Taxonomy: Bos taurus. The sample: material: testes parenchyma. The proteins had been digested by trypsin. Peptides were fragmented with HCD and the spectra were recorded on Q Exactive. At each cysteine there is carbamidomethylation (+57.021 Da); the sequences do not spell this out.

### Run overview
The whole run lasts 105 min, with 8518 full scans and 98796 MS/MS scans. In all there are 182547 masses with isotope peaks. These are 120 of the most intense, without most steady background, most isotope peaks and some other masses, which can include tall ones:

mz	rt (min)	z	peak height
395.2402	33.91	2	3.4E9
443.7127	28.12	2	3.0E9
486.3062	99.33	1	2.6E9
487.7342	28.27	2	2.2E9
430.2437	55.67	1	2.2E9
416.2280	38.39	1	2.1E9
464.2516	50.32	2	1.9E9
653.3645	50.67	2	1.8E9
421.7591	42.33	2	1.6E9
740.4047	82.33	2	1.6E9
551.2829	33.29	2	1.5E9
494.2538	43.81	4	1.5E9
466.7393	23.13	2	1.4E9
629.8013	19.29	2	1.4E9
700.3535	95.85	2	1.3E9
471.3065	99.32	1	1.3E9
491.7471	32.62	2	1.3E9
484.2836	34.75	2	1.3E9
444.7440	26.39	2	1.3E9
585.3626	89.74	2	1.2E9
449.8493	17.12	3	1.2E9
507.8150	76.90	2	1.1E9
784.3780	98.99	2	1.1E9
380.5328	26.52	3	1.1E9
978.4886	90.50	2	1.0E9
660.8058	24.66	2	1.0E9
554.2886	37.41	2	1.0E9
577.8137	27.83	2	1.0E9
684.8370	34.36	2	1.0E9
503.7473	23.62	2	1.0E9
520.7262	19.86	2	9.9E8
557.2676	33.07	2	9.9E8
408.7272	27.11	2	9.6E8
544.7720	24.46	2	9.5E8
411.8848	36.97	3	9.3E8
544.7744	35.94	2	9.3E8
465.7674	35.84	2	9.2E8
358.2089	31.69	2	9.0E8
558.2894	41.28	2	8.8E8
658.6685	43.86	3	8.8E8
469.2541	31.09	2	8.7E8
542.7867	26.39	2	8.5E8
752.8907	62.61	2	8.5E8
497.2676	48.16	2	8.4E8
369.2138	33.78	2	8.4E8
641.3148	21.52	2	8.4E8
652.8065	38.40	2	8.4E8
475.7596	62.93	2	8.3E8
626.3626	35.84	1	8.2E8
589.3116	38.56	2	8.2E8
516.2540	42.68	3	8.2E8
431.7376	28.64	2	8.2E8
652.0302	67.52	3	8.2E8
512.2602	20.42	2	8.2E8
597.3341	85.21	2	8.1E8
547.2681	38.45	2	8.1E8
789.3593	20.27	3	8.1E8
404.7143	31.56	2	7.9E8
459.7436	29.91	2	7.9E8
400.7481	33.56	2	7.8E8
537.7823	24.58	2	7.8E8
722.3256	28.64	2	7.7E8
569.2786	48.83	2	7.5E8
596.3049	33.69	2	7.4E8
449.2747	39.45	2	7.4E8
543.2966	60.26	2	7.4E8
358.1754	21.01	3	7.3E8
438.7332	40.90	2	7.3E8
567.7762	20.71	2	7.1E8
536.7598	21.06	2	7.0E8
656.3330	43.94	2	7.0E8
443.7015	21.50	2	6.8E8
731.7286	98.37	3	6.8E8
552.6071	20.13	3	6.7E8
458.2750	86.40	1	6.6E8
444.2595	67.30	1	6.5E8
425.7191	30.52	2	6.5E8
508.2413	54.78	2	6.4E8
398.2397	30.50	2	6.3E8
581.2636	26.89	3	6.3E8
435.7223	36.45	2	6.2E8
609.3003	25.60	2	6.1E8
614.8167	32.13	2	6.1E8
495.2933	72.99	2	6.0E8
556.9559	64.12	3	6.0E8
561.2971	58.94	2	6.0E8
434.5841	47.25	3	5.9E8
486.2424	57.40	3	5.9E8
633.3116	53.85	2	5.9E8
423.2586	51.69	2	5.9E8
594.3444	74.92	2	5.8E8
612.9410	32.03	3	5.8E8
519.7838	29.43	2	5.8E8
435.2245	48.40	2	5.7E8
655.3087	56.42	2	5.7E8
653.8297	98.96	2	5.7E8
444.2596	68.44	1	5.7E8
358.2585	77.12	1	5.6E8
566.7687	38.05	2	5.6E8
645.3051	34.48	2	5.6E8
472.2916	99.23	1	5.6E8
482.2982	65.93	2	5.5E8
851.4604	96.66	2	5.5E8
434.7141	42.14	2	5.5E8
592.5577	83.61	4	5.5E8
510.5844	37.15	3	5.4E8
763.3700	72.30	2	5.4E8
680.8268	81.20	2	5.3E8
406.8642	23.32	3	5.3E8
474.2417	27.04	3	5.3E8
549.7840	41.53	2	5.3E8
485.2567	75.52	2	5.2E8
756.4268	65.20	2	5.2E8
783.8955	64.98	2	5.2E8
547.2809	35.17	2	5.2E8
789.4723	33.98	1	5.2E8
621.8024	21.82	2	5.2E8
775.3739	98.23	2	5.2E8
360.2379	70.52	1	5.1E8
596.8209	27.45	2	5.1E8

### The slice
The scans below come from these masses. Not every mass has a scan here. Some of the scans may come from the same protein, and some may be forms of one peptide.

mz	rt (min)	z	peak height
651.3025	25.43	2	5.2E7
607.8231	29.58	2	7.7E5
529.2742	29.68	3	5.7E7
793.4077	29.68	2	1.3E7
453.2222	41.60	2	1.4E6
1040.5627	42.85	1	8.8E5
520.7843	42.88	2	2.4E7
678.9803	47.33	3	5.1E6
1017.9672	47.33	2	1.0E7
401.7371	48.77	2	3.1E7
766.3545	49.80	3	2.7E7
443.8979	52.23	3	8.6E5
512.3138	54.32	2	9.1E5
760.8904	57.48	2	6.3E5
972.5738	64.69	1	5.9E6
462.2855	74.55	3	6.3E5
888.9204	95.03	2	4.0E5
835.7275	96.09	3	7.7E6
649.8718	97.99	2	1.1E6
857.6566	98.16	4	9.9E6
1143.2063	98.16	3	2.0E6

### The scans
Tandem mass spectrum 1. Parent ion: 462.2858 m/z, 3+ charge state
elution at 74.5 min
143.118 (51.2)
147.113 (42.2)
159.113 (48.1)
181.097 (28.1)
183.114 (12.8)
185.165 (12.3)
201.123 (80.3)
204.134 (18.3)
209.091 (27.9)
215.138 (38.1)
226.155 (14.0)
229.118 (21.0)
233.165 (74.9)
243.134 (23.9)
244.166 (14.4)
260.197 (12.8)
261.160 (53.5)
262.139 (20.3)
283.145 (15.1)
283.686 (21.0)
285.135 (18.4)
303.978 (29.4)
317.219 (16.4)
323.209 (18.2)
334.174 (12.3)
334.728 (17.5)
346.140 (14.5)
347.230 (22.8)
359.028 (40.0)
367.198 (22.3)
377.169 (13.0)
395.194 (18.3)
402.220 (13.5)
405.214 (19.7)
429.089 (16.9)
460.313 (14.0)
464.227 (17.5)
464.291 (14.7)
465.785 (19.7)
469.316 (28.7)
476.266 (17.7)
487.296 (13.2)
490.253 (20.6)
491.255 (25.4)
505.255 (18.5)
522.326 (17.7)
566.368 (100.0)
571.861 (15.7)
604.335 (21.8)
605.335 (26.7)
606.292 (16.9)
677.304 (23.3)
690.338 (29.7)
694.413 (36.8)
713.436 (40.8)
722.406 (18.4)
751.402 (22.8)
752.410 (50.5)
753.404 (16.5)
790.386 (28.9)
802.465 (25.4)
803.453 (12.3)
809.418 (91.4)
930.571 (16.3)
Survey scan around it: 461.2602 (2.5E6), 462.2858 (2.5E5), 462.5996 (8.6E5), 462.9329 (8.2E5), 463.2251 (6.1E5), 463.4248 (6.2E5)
Peptide: LEVLKNDLISIK, confident, 99%
Peak identities: y1+ at 147.113; a2+ at 215.138; b2+ at 243.134; y2+ at 260.197; y3+ at 347.230; y4+ at 460.313; y8++ at 465.785; y9++ at 522.326; y10++ at 571.861; y7+ at 802.465; y8+ at 930.571

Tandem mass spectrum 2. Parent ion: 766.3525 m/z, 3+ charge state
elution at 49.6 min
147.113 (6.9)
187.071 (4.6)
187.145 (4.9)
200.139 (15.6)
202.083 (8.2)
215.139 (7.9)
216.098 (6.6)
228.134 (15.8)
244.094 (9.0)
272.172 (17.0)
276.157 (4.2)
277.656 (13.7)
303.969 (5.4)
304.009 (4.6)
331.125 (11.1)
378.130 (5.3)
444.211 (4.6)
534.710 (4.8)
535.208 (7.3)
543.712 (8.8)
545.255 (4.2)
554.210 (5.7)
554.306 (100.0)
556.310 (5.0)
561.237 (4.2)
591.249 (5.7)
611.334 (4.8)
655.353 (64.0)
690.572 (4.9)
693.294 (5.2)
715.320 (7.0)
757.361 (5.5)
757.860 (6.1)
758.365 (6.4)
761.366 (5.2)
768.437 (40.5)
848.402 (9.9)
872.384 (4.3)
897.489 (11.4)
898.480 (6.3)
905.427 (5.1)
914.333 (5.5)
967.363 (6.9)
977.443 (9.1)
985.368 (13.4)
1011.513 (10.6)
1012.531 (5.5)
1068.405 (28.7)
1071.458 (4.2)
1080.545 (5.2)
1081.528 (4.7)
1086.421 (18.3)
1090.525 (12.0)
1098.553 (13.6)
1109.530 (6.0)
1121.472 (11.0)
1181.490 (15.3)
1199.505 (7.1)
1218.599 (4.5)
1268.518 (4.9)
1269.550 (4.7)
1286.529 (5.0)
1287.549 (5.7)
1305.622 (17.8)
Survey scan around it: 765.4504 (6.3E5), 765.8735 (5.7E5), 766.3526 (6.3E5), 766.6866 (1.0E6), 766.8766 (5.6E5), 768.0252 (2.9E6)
Peptide: DAEVHCDSATISNELTPANPR, confident, 99%
Peak identities: b2+ at 187.071; internal TI-CO at 187.145; internal SN at 202.083; internal TI at 215.139; internal NE-CO at 216.098; internal NE at 244.094; y2+ at 272.172; y5++ at 277.656; internal SNE at 331.125; internal ISNE at 444.211; b10-H2O++ at 534.710; b10++ at 543.712; y5+ at 554.306; b11-H2O++ at 591.249; y6+ at 655.353; y7+ at 768.437; b16++ at 872.384; b8+ at 914.333; b9-H2O+ at 967.363; b9+ at 985.368; b10-H2O+ at 1068.405; y10-H2O+ at 1080.545; y10-NH3+ at 1081.528; b10+ at 1086.421; y10+ at 1098.553; b11-H2O+ at 1181.490; b11+ at 1199.505; b12-H2O+ at 1268.518; b12+ at 1286.529

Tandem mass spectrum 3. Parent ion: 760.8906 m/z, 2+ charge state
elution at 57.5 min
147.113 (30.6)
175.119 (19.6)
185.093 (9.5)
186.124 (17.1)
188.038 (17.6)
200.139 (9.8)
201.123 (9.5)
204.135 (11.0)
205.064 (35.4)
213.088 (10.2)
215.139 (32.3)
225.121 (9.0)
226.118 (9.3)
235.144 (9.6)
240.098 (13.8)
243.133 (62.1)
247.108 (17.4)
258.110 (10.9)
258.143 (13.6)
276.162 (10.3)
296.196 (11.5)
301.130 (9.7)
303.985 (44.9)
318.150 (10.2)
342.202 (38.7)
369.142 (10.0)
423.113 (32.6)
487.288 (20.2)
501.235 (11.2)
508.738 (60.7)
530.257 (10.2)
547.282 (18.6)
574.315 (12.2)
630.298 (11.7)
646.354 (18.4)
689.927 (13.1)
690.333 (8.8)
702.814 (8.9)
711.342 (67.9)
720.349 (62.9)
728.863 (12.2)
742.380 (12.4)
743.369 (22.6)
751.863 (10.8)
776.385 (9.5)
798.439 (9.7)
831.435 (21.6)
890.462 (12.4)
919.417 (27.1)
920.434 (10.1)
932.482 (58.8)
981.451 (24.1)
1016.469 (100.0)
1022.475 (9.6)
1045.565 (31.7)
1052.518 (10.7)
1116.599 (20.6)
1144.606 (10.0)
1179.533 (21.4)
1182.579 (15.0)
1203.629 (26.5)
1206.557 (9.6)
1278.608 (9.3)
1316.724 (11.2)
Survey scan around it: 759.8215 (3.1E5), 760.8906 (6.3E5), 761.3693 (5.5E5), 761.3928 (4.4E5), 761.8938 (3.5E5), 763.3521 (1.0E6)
Peptide: GM(ox)LSAITNAVQNTGK, confident, 99%
Peak identities: y1+ at 147.113; y2-H2O+ at 186.124; y2+ at 204.135; b2+ at 205.064; b3+ at 318.150; y5-NH3+ at 530.257; y5+ at 547.282; y6+ at 646.354; y8+ at 831.435; y9+ at 932.482; y10+ at 1045.565; y11+ at 1116.599; y12+ at 1203.629; y13+ at 1316.724
Probable co-eluting peptide: ELVYPPDYNPEGK [z=2] - b2+ at 243.133; b3+ at 342.202; y8+ at 919.417; y9+ at 1016.469; y10+ at 1179.533; y11+ at 1278.608

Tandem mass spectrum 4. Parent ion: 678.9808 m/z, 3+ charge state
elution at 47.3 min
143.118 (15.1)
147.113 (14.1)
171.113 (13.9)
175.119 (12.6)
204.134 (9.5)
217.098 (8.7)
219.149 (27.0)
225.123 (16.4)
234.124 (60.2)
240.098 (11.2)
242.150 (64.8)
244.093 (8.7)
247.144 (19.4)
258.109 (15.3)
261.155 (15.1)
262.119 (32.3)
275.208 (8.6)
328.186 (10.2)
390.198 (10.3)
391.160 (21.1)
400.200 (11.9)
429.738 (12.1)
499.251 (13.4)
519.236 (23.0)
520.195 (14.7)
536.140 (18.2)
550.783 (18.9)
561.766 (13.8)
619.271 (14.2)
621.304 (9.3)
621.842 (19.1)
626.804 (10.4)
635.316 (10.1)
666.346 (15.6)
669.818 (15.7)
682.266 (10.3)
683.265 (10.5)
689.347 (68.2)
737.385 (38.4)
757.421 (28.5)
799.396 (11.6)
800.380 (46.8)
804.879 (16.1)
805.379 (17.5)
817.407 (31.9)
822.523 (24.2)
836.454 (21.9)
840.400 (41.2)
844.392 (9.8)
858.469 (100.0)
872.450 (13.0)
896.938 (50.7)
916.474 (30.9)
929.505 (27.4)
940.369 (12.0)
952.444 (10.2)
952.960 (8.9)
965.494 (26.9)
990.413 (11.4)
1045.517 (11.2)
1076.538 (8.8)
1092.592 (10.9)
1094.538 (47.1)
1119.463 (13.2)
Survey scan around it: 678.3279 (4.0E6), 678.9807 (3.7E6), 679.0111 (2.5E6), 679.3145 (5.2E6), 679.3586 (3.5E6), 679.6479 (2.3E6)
Peptide: VFENEENQEVQGIEENK, confident, 99%
Peak identities: y1+ at 147.113; a2+ at 219.149; b2+ at 247.144; y2+ at 261.155; y3+ at 390.198; y7-H2O++ at 400.200; y4+ at 519.236; b5+ at 619.271; y6+ at 689.347; y7-H2O+ at 799.396; y7-NH3+ at 800.380; y7+ at 817.407; y8+ at 916.474; b8+ at 990.413; y9+ at 1045.517; b9+ at 1119.463
Probable co-eluting peptide: NFEEVAFDEKK [z=2] - b2+ at 262.119; y2+ at 275.208; b3+ at 391.160; y5+ at 666.346; y6+ at 737.385; y7+ at 836.454; y8+ at 965.494; y9+ at 1094.538

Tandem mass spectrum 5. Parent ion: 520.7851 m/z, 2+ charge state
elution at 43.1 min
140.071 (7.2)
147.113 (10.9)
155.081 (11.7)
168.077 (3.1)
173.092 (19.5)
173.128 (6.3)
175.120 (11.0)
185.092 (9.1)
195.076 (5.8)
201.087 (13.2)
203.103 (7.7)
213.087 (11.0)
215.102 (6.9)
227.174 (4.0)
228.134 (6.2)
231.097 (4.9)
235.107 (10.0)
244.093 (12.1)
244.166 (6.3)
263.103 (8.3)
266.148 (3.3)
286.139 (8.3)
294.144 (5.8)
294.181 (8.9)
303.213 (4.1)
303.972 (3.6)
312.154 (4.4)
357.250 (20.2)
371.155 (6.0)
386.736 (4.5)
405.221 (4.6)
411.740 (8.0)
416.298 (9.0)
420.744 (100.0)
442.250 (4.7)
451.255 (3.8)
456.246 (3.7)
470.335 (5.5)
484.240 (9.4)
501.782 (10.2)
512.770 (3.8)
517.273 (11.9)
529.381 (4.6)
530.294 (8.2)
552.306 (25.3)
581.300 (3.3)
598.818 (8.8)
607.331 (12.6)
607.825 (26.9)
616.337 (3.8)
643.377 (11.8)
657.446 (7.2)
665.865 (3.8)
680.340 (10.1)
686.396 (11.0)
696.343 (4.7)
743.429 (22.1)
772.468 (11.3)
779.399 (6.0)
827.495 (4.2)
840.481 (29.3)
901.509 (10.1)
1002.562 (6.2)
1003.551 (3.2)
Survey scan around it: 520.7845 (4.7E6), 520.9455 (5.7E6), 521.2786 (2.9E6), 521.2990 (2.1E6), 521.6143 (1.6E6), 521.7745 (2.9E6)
Peptide: AEPGSEIPLK, confident, 99%
Peak identities: y1+ at 147.113; a2+ at 173.092; b2+ at 201.087; y3+ at 357.250; internal EPGS at 371.155; y8-H2O++ at 411.740; y8++ at 420.744; y4+ at 470.335; internal PGSEI at 484.240; y7+ at 743.429; y8+ at 840.481

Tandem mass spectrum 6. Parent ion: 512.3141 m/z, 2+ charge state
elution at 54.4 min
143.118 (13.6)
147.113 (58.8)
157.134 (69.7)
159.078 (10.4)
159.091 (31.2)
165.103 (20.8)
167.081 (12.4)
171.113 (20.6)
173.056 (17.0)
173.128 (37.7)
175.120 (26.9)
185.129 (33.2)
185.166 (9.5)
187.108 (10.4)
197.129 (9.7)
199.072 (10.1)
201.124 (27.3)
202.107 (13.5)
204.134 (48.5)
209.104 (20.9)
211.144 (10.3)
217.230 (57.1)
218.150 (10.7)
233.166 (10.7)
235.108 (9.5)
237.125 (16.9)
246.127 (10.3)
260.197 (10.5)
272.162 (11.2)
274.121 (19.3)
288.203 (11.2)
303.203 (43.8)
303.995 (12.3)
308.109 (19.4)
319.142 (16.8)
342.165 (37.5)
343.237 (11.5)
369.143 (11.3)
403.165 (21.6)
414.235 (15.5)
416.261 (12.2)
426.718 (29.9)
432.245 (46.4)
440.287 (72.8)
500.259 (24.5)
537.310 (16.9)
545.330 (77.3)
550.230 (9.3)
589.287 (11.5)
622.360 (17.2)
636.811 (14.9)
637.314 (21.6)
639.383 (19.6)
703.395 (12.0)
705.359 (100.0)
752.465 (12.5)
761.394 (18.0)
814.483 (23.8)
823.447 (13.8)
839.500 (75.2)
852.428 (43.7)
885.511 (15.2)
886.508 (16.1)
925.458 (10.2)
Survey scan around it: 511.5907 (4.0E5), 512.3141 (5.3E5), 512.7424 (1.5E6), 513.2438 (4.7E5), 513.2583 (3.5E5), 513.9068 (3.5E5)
Peptide: ALSLQAPPVK, confident, 99%
Peak identities: y1+ at 147.113; a2+ at 157.134; b2+ at 185.129; b3+ at 272.162; y3+ at 343.237; y4+ at 440.287; y6-NH3+ at 622.360; y6+ at 639.383; y7+ at 752.465; y8+ at 839.500
Probable co-eluting peptide: GDFCIEVGK [z=2] - b2+ at 173.056; y2+ at 204.134; y3+ at 303.203; y4+ at 432.245; y5+ at 545.330; y6+ at 705.359; y7+ at 852.428

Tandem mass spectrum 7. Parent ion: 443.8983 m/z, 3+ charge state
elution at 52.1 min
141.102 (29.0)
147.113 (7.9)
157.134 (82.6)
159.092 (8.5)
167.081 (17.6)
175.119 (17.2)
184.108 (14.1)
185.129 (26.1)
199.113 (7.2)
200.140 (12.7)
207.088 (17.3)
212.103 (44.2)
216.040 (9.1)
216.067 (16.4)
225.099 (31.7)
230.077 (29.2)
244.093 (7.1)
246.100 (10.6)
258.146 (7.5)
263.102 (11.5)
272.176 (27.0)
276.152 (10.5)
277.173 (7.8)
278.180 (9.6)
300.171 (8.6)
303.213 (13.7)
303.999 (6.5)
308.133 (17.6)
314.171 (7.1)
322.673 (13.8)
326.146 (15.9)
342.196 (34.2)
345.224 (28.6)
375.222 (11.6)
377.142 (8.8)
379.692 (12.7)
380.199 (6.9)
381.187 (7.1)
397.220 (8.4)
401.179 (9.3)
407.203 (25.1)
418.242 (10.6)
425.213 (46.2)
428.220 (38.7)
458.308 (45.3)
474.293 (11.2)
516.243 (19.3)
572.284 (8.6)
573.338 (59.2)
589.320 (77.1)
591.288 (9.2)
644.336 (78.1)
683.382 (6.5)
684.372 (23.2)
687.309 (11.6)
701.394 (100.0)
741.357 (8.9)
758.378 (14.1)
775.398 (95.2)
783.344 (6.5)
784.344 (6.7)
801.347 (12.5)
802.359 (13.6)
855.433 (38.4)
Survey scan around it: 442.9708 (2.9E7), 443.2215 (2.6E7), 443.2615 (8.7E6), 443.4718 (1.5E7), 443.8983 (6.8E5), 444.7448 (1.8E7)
Peptide: LDQ(deam)AEARAEGLR, unlikely, 30% or LDQAEARAEGLR selected as M+1, unlikely, 5% or GSICLHDKDRK selected as M+1, unlikely, 5% or none of these, possible, 60%
Peak identities (first sequence): y1+ at 175.119; y6-H2O++ at 342.196; y3+ at 345.224; y6-H2O+ at 683.382; y6-NH3+ at 684.372; y6+ at 701.394

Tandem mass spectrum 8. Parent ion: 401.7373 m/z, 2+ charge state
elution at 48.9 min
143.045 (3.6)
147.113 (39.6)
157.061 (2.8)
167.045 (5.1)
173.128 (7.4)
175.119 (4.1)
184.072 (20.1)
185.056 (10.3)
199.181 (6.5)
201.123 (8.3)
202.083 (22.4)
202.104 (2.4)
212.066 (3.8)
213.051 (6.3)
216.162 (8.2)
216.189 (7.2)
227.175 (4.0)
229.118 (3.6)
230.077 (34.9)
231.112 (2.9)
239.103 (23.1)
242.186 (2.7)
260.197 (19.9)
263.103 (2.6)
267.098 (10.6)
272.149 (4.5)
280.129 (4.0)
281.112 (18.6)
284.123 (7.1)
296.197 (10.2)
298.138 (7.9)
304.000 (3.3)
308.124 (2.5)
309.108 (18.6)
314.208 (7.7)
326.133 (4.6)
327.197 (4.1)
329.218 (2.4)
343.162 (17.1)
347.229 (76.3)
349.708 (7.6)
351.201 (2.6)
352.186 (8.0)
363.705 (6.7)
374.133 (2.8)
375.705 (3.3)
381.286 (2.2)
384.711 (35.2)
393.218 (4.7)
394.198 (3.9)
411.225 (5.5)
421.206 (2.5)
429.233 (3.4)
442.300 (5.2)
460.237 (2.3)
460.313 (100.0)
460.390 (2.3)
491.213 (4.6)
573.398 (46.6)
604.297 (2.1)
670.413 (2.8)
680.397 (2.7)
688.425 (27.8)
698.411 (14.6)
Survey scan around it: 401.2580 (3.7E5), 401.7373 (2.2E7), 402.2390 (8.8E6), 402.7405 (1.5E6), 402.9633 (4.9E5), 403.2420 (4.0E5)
Relative to scan 1, this peptide measures about 582.38 Da lighter. Shared peaks include that scan's y1+, y2+, y3+ and y4+.
Peptide: NDLISIK, confident, 99%
Peak identities: y1+ at 147.113; internal IS-CO at 173.128; internal LI-CO at 199.181; internal IS at 201.123; a2+ at 202.083; b2-H2O+ at 212.066; b2-NH3+ at 213.051; internal LI at 227.175; internal DL at 229.118; b2+ at 230.077; y2-H2O+ at 242.186; y2+ at 260.197; internal LIS-H2O at 296.197; internal LIS at 314.208; b3-NH3+ at 326.133; y3-H2O+ at 329.218; b3+ at 343.162; y3+ at 347.229; internal DLIS at 429.233; y4-H2O+ at 442.300; y4+ at 460.313; y5+ at 573.398; y6-H2O+ at 670.413; y6+ at 688.425

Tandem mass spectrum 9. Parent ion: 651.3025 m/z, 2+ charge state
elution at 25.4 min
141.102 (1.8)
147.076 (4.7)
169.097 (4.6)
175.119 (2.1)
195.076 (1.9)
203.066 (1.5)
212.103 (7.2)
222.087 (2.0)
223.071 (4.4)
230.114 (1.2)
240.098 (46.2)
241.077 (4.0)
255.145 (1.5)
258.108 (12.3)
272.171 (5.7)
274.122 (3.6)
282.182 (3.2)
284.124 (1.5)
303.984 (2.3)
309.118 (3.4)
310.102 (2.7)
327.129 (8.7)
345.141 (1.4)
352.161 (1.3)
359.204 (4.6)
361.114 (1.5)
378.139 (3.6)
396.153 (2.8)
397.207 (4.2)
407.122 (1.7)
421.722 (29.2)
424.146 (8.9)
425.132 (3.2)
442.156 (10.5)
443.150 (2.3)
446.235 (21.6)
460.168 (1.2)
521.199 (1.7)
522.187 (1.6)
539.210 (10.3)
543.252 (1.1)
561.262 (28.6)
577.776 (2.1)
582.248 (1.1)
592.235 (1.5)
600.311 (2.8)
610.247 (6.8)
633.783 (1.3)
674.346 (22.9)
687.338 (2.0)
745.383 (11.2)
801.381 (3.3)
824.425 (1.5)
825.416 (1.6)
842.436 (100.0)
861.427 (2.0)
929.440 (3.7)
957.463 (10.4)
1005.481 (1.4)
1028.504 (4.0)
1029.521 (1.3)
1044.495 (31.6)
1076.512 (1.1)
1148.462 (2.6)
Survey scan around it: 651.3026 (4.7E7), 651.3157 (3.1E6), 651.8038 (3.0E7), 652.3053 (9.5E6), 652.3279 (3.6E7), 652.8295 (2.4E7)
Peptide: EQSDPALDSSPR, confident, 99%
Peak identities: internal PA-CO at 141.102; internal PA at 169.097; y1+ at 175.119; internal SD at 203.066; a2+ at 230.114; b2-H2O+ at 240.098; y2-NH3+ at 255.145; b2+ at 258.108; y2+ at 272.171; internal PAL at 282.182; internal DPA at 284.124; b3-H2O+ at 327.129; b3+ at 345.141; y3+ at 359.204; internal DPAL at 397.207; y8++ at 421.722; b4-H2O+ at 442.156; y4+ at 446.235; b4+ at 460.168; b5-H2O+ at 539.210; y5-H2O+ at 543.252; y5+ at 561.262; y11-H2O++ at 577.776; b6-H2O+ at 610.247; y6+ at 674.346; y7+ at 745.383; y8-H2O+ at 824.425; y8-NH3+ at 825.416; y8+ at 842.436; y9+ at 957.463; y10+ at 1044.495

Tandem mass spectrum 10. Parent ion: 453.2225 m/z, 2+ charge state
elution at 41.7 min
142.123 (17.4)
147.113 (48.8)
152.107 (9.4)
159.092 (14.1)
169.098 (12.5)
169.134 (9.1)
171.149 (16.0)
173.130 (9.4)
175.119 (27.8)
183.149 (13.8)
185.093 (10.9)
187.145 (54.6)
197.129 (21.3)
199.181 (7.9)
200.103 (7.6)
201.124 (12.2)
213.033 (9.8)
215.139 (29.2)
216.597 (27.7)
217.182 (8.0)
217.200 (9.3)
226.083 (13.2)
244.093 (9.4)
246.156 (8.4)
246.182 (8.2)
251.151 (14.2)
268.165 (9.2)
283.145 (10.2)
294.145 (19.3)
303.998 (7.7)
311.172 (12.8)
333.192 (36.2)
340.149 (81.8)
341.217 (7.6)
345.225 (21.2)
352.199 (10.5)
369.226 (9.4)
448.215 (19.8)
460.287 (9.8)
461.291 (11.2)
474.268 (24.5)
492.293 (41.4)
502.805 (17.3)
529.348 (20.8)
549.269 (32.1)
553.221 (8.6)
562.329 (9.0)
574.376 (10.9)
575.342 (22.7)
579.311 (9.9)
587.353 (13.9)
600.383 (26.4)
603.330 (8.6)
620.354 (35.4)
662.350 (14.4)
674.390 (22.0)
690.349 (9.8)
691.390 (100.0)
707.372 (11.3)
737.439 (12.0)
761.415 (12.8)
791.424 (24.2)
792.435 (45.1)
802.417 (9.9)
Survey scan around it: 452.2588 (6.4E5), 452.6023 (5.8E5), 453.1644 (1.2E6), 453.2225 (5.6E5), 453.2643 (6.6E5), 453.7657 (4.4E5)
Peptide: ENITDWK, confident, 98%
Peak identities: y1+ at 147.113; immonium W at 159.092; b2-H2O+ at 226.083; b2+ at 244.093; y2+ at 333.192; b3-NH3+ at 340.149; y3+ at 448.215; y4+ at 549.269; y5+ at 662.350
Probable co-eluting peptide: LTAQFVAR [z=2] - y1+ at 175.119; b2+ at 215.139; y2+ at 246.156; y3+ at 345.225; y4+ at 492.293; y5+ at 620.354; y6+ at 691.390; y7+ at 792.435

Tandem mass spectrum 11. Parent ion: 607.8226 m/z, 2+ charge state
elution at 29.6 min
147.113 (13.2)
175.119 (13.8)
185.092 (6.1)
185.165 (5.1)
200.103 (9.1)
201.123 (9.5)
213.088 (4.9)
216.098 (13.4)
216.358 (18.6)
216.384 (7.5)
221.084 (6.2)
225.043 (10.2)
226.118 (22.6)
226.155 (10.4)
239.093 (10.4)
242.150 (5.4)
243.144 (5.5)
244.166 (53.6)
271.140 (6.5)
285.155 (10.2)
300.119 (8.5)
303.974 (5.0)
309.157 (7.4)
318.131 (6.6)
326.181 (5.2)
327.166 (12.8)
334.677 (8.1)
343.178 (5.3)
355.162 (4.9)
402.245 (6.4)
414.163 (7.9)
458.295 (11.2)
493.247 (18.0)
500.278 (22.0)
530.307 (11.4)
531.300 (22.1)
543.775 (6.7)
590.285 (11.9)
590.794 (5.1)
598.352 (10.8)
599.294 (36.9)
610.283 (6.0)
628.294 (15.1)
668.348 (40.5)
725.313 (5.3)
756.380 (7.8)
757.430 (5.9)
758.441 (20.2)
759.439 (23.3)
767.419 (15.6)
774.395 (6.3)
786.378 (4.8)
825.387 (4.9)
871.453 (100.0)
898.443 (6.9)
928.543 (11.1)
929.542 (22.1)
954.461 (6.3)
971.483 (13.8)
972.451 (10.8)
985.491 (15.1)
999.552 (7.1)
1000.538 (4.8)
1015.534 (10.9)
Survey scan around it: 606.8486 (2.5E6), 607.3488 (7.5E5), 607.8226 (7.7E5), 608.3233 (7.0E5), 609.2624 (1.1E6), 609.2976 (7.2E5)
Peptide: TNKPNSDTLPK, confident, 99%
Peak identities: y1+ at 147.113; b2+ at 216.098; y2-H2O+ at 226.155; y2+ at 244.166; b3-H2O+ at 326.181; b3-NH3+ at 327.166; internal PNSD at 414.163; y4+ at 458.295; y9++ at 500.278; internal PNSDTL at 628.294; y7+ at 774.395; y8+ at 871.453; b9-NH3+ at 954.461; b9+ at 971.483; y9+ at 999.552

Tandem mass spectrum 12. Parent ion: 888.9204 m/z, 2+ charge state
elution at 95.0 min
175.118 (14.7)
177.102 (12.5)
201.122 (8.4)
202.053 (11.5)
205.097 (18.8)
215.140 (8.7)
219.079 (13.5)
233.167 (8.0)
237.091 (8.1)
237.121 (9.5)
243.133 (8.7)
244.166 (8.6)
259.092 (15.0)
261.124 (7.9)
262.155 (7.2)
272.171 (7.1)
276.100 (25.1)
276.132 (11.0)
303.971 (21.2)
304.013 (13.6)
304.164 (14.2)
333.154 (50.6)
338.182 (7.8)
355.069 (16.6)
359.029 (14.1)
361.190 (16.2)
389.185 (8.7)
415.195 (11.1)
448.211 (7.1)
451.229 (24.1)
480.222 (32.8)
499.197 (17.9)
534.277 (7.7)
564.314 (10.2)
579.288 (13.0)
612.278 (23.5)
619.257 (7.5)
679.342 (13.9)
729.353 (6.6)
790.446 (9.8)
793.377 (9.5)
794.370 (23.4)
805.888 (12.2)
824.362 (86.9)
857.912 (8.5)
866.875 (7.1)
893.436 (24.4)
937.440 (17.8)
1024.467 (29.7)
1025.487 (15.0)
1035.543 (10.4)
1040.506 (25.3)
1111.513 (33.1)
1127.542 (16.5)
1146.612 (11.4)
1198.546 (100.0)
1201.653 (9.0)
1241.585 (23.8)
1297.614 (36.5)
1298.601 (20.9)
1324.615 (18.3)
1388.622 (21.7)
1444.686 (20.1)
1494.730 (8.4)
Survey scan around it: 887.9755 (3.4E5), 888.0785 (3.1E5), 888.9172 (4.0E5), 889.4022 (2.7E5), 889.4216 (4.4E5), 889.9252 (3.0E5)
Peptide: unknown

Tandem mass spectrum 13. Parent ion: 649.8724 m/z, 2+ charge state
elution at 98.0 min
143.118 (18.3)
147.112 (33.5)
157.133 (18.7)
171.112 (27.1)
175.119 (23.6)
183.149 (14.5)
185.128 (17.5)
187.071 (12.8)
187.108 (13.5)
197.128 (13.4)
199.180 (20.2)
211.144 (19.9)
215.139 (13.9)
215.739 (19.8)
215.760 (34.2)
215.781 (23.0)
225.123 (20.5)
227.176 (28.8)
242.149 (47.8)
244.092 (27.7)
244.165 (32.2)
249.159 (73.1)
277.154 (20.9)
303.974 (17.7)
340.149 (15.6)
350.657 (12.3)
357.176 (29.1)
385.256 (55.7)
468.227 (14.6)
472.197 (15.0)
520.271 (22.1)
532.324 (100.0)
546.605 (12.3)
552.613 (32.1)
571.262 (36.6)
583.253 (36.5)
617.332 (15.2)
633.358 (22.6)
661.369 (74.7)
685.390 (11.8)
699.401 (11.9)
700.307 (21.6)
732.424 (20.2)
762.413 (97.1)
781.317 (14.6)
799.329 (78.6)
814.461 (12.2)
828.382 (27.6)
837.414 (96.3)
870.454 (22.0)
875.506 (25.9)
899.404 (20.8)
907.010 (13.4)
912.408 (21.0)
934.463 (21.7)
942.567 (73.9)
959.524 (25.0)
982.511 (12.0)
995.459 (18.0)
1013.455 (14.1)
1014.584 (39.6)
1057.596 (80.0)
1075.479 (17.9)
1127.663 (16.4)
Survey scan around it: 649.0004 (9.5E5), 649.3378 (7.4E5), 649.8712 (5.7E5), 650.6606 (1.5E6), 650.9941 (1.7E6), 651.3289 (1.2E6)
Peptide: LQDPLVLFEPK, confident, 99%
Peak identities: y1+ at 147.112; b2-NH3+ at 225.123; b2+ at 242.149; y2+ at 244.165; b3-NH3+ at 340.149; b3+ at 357.176; y4+ at 520.271; y5+ at 633.358; internal PLVLFE at 699.401; y6+ at 732.424; y8+ at 942.567; y9+ at 1057.596

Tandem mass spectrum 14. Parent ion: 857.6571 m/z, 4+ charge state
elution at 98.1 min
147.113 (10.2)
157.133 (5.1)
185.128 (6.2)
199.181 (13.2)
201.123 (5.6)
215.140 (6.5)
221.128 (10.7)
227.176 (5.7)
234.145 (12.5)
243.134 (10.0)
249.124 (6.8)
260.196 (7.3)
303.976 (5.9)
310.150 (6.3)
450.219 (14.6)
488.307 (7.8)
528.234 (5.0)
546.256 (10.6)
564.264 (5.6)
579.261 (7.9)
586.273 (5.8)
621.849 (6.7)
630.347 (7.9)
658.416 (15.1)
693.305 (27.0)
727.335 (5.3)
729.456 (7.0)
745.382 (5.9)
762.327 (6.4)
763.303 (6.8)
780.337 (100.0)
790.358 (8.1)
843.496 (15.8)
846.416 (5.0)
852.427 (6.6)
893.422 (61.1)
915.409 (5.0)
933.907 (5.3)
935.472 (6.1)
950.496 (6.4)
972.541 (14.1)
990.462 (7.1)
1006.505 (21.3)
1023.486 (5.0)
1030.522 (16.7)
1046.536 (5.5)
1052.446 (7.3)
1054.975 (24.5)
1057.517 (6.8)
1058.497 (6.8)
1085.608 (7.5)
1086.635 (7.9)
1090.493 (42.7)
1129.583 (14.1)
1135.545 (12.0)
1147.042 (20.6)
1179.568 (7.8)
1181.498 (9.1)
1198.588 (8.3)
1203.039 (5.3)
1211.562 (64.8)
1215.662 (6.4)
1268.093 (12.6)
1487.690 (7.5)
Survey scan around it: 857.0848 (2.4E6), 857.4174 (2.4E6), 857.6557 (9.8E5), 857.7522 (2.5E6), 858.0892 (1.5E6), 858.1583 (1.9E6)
Peptide: TAHYGM(ox)LFDEYQGLSHLEALEILSNESESK, confident, 99%
Peak identities: y1+ at 147.113; internal AL-CO at 157.133; internal AL at 185.128; internal IL-CO at 199.181; internal LS at 201.123; internal LE-CO at 215.140; internal IL at 227.176; y2+ at 234.145; internal LE at 243.134; b3+ at 310.150; y4+ at 450.219; y5+ at 579.261; y6+ at 693.305; b19+++ at 727.335; y7-H2O+ at 762.327; y7-NH3+ at 763.303; y7+ at 780.337; b7+ at 790.358; y8+ at 893.422; b16++ at 933.907; b17++ at 990.462; y9+ at 1006.505; b9+ at 1052.446; b18++ at 1054.975; b19++ at 1090.493; y10+ at 1135.545; b20++ at 1147.042; y21-H2O++ at 1179.568; b10+ at 1181.498; b21-NH3++ at 1203.039; b21++ at 1211.562; b22++ at 1268.093
Probable co-eluting peptide: TFDSIISSNCTEELENAGIEVLK [z=3] - b2+ at 249.124; y2+ at 260.196; y4+ at 488.307; b5+ at 564.264; y6+ at 658.416; y7+ at 729.456; y8+ at 843.496; y9+ at 972.541

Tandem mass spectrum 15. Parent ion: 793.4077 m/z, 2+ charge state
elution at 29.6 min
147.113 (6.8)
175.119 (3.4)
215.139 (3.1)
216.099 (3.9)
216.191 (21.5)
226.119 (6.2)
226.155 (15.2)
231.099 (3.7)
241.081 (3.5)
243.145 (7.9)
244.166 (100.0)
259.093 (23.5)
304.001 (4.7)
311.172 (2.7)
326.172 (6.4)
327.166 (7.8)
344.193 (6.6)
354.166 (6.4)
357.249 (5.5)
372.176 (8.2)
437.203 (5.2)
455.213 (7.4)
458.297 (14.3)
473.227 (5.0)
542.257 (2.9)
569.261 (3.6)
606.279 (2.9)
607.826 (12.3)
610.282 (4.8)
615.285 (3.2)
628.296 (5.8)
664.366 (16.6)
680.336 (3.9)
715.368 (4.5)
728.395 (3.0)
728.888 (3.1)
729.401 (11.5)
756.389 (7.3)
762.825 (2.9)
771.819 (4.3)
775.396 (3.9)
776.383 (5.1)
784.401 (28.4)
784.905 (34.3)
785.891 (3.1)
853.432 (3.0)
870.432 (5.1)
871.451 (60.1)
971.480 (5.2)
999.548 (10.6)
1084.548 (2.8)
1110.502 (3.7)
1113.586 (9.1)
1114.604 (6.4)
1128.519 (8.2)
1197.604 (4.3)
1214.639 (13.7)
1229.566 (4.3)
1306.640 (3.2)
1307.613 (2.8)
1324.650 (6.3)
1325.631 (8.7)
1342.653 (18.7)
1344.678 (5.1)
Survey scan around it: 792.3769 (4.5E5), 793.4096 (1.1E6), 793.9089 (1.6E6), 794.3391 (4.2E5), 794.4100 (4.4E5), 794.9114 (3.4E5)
Relative to scan 11, the neutral mass is about 371.17 Da heavier. Recurring here: that scan's y1+, y2+, y4+, y8+ and y9+. Moved by the same mass: that scan's b9+ to 1342.653 (b12+ here).
Peptide: EEITNKPNSDTLPK, confident, 99%
Peak identities: y1+ at 147.113; internal IT at 215.139; internal TN at 216.099; y2-H2O+ at 226.155; a2+ at 231.099; b2-H2O+ at 241.081; internal NK at 243.145; y2+ at 244.166; b2+ at 259.093; internal TNK at 344.193; b3-H2O+ at 354.166; y3+ at 357.249; b3+ at 372.176; b4-H2O+ at 455.213; y4+ at 458.297; b4+ at 473.227; b5-H2O+ at 569.261; b11-H2O++ at 606.279; y11++ at 607.826; b11++ at 615.285; internal PNSDTL at 628.296; y12++ at 664.366; b6+ at 715.368; y13++ at 728.888; y7-H2O+ at 756.389; precursor-H2O++ at 784.401; precursor-NH3++ at 784.905; y8-H2O+ at 853.432; y8+ at 871.451; y9+ at 999.548; b10-H2O+ at 1110.502; y10+ at 1113.586; b10+ at 1128.519; y11-NH3+ at 1197.604; y11+ at 1214.639; b11+ at 1229.566; b12-H2O+ at 1324.650; b12-NH3+ at 1325.631; b12+ at 1342.653

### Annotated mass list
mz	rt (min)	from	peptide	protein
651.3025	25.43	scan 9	EQSDPALDSSPR	FAM114A1
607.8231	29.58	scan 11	TNKPNSDTLPK	FAM114A1
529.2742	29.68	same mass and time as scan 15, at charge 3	EEITNKPNSDTLPK	FAM114A1
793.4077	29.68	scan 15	EEITNKPNSDTLPK	FAM114A1
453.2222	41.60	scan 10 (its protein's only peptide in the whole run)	ENITDWK	PRPS2 (rests on one peptide)
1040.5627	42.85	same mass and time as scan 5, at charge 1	AEPGSEIPLK	FAM114A1
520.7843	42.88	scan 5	AEPGSEIPLK	FAM114A1
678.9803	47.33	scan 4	VFENEENQEVQGIEENK	FAM114A1
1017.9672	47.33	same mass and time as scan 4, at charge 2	VFENEENQEVQGIEENK	FAM114A1
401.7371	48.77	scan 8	NDLISIK	FAM114A1
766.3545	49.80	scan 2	DAEVHCDSATISNELTPANPR	FAM114A1
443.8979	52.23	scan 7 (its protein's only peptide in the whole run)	LDQ(deam)AEARAEGLR (only a guess)	CARD14, if the peptide is right (rests on one peptide)
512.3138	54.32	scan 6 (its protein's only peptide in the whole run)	ALSLQAPPVK	RASA4B (rests on one peptide)
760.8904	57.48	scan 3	GM(ox)LSAITNAVQNTGK	FAM114A1
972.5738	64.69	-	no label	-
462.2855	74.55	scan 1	LEVLKNDLISIK	FAM114A1
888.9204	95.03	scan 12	no label	-
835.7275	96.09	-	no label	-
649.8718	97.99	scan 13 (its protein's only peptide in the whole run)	LQDPLVLFEPK	HPS5 (rests on one peptide)
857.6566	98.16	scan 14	TAHYGM(ox)LFDEYQGLSHLEALEILSNESESK	FAM114A1
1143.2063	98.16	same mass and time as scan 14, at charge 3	TAHYGM(ox)LFDEYQGLSHLEALEILSNESESK	FAM114A1

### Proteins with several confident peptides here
- Scans 1, 2, 3, 4, 5, 8, 9, 11, 14 and 15: 10 peptides of Family with sequence similarity 114 member A1 (FAM114A1, A0A3Q1NHI6). These scans cover residues 73-107, 160-181, 265-279, 344-373, 386-397 and 404-420 of its 621 residues.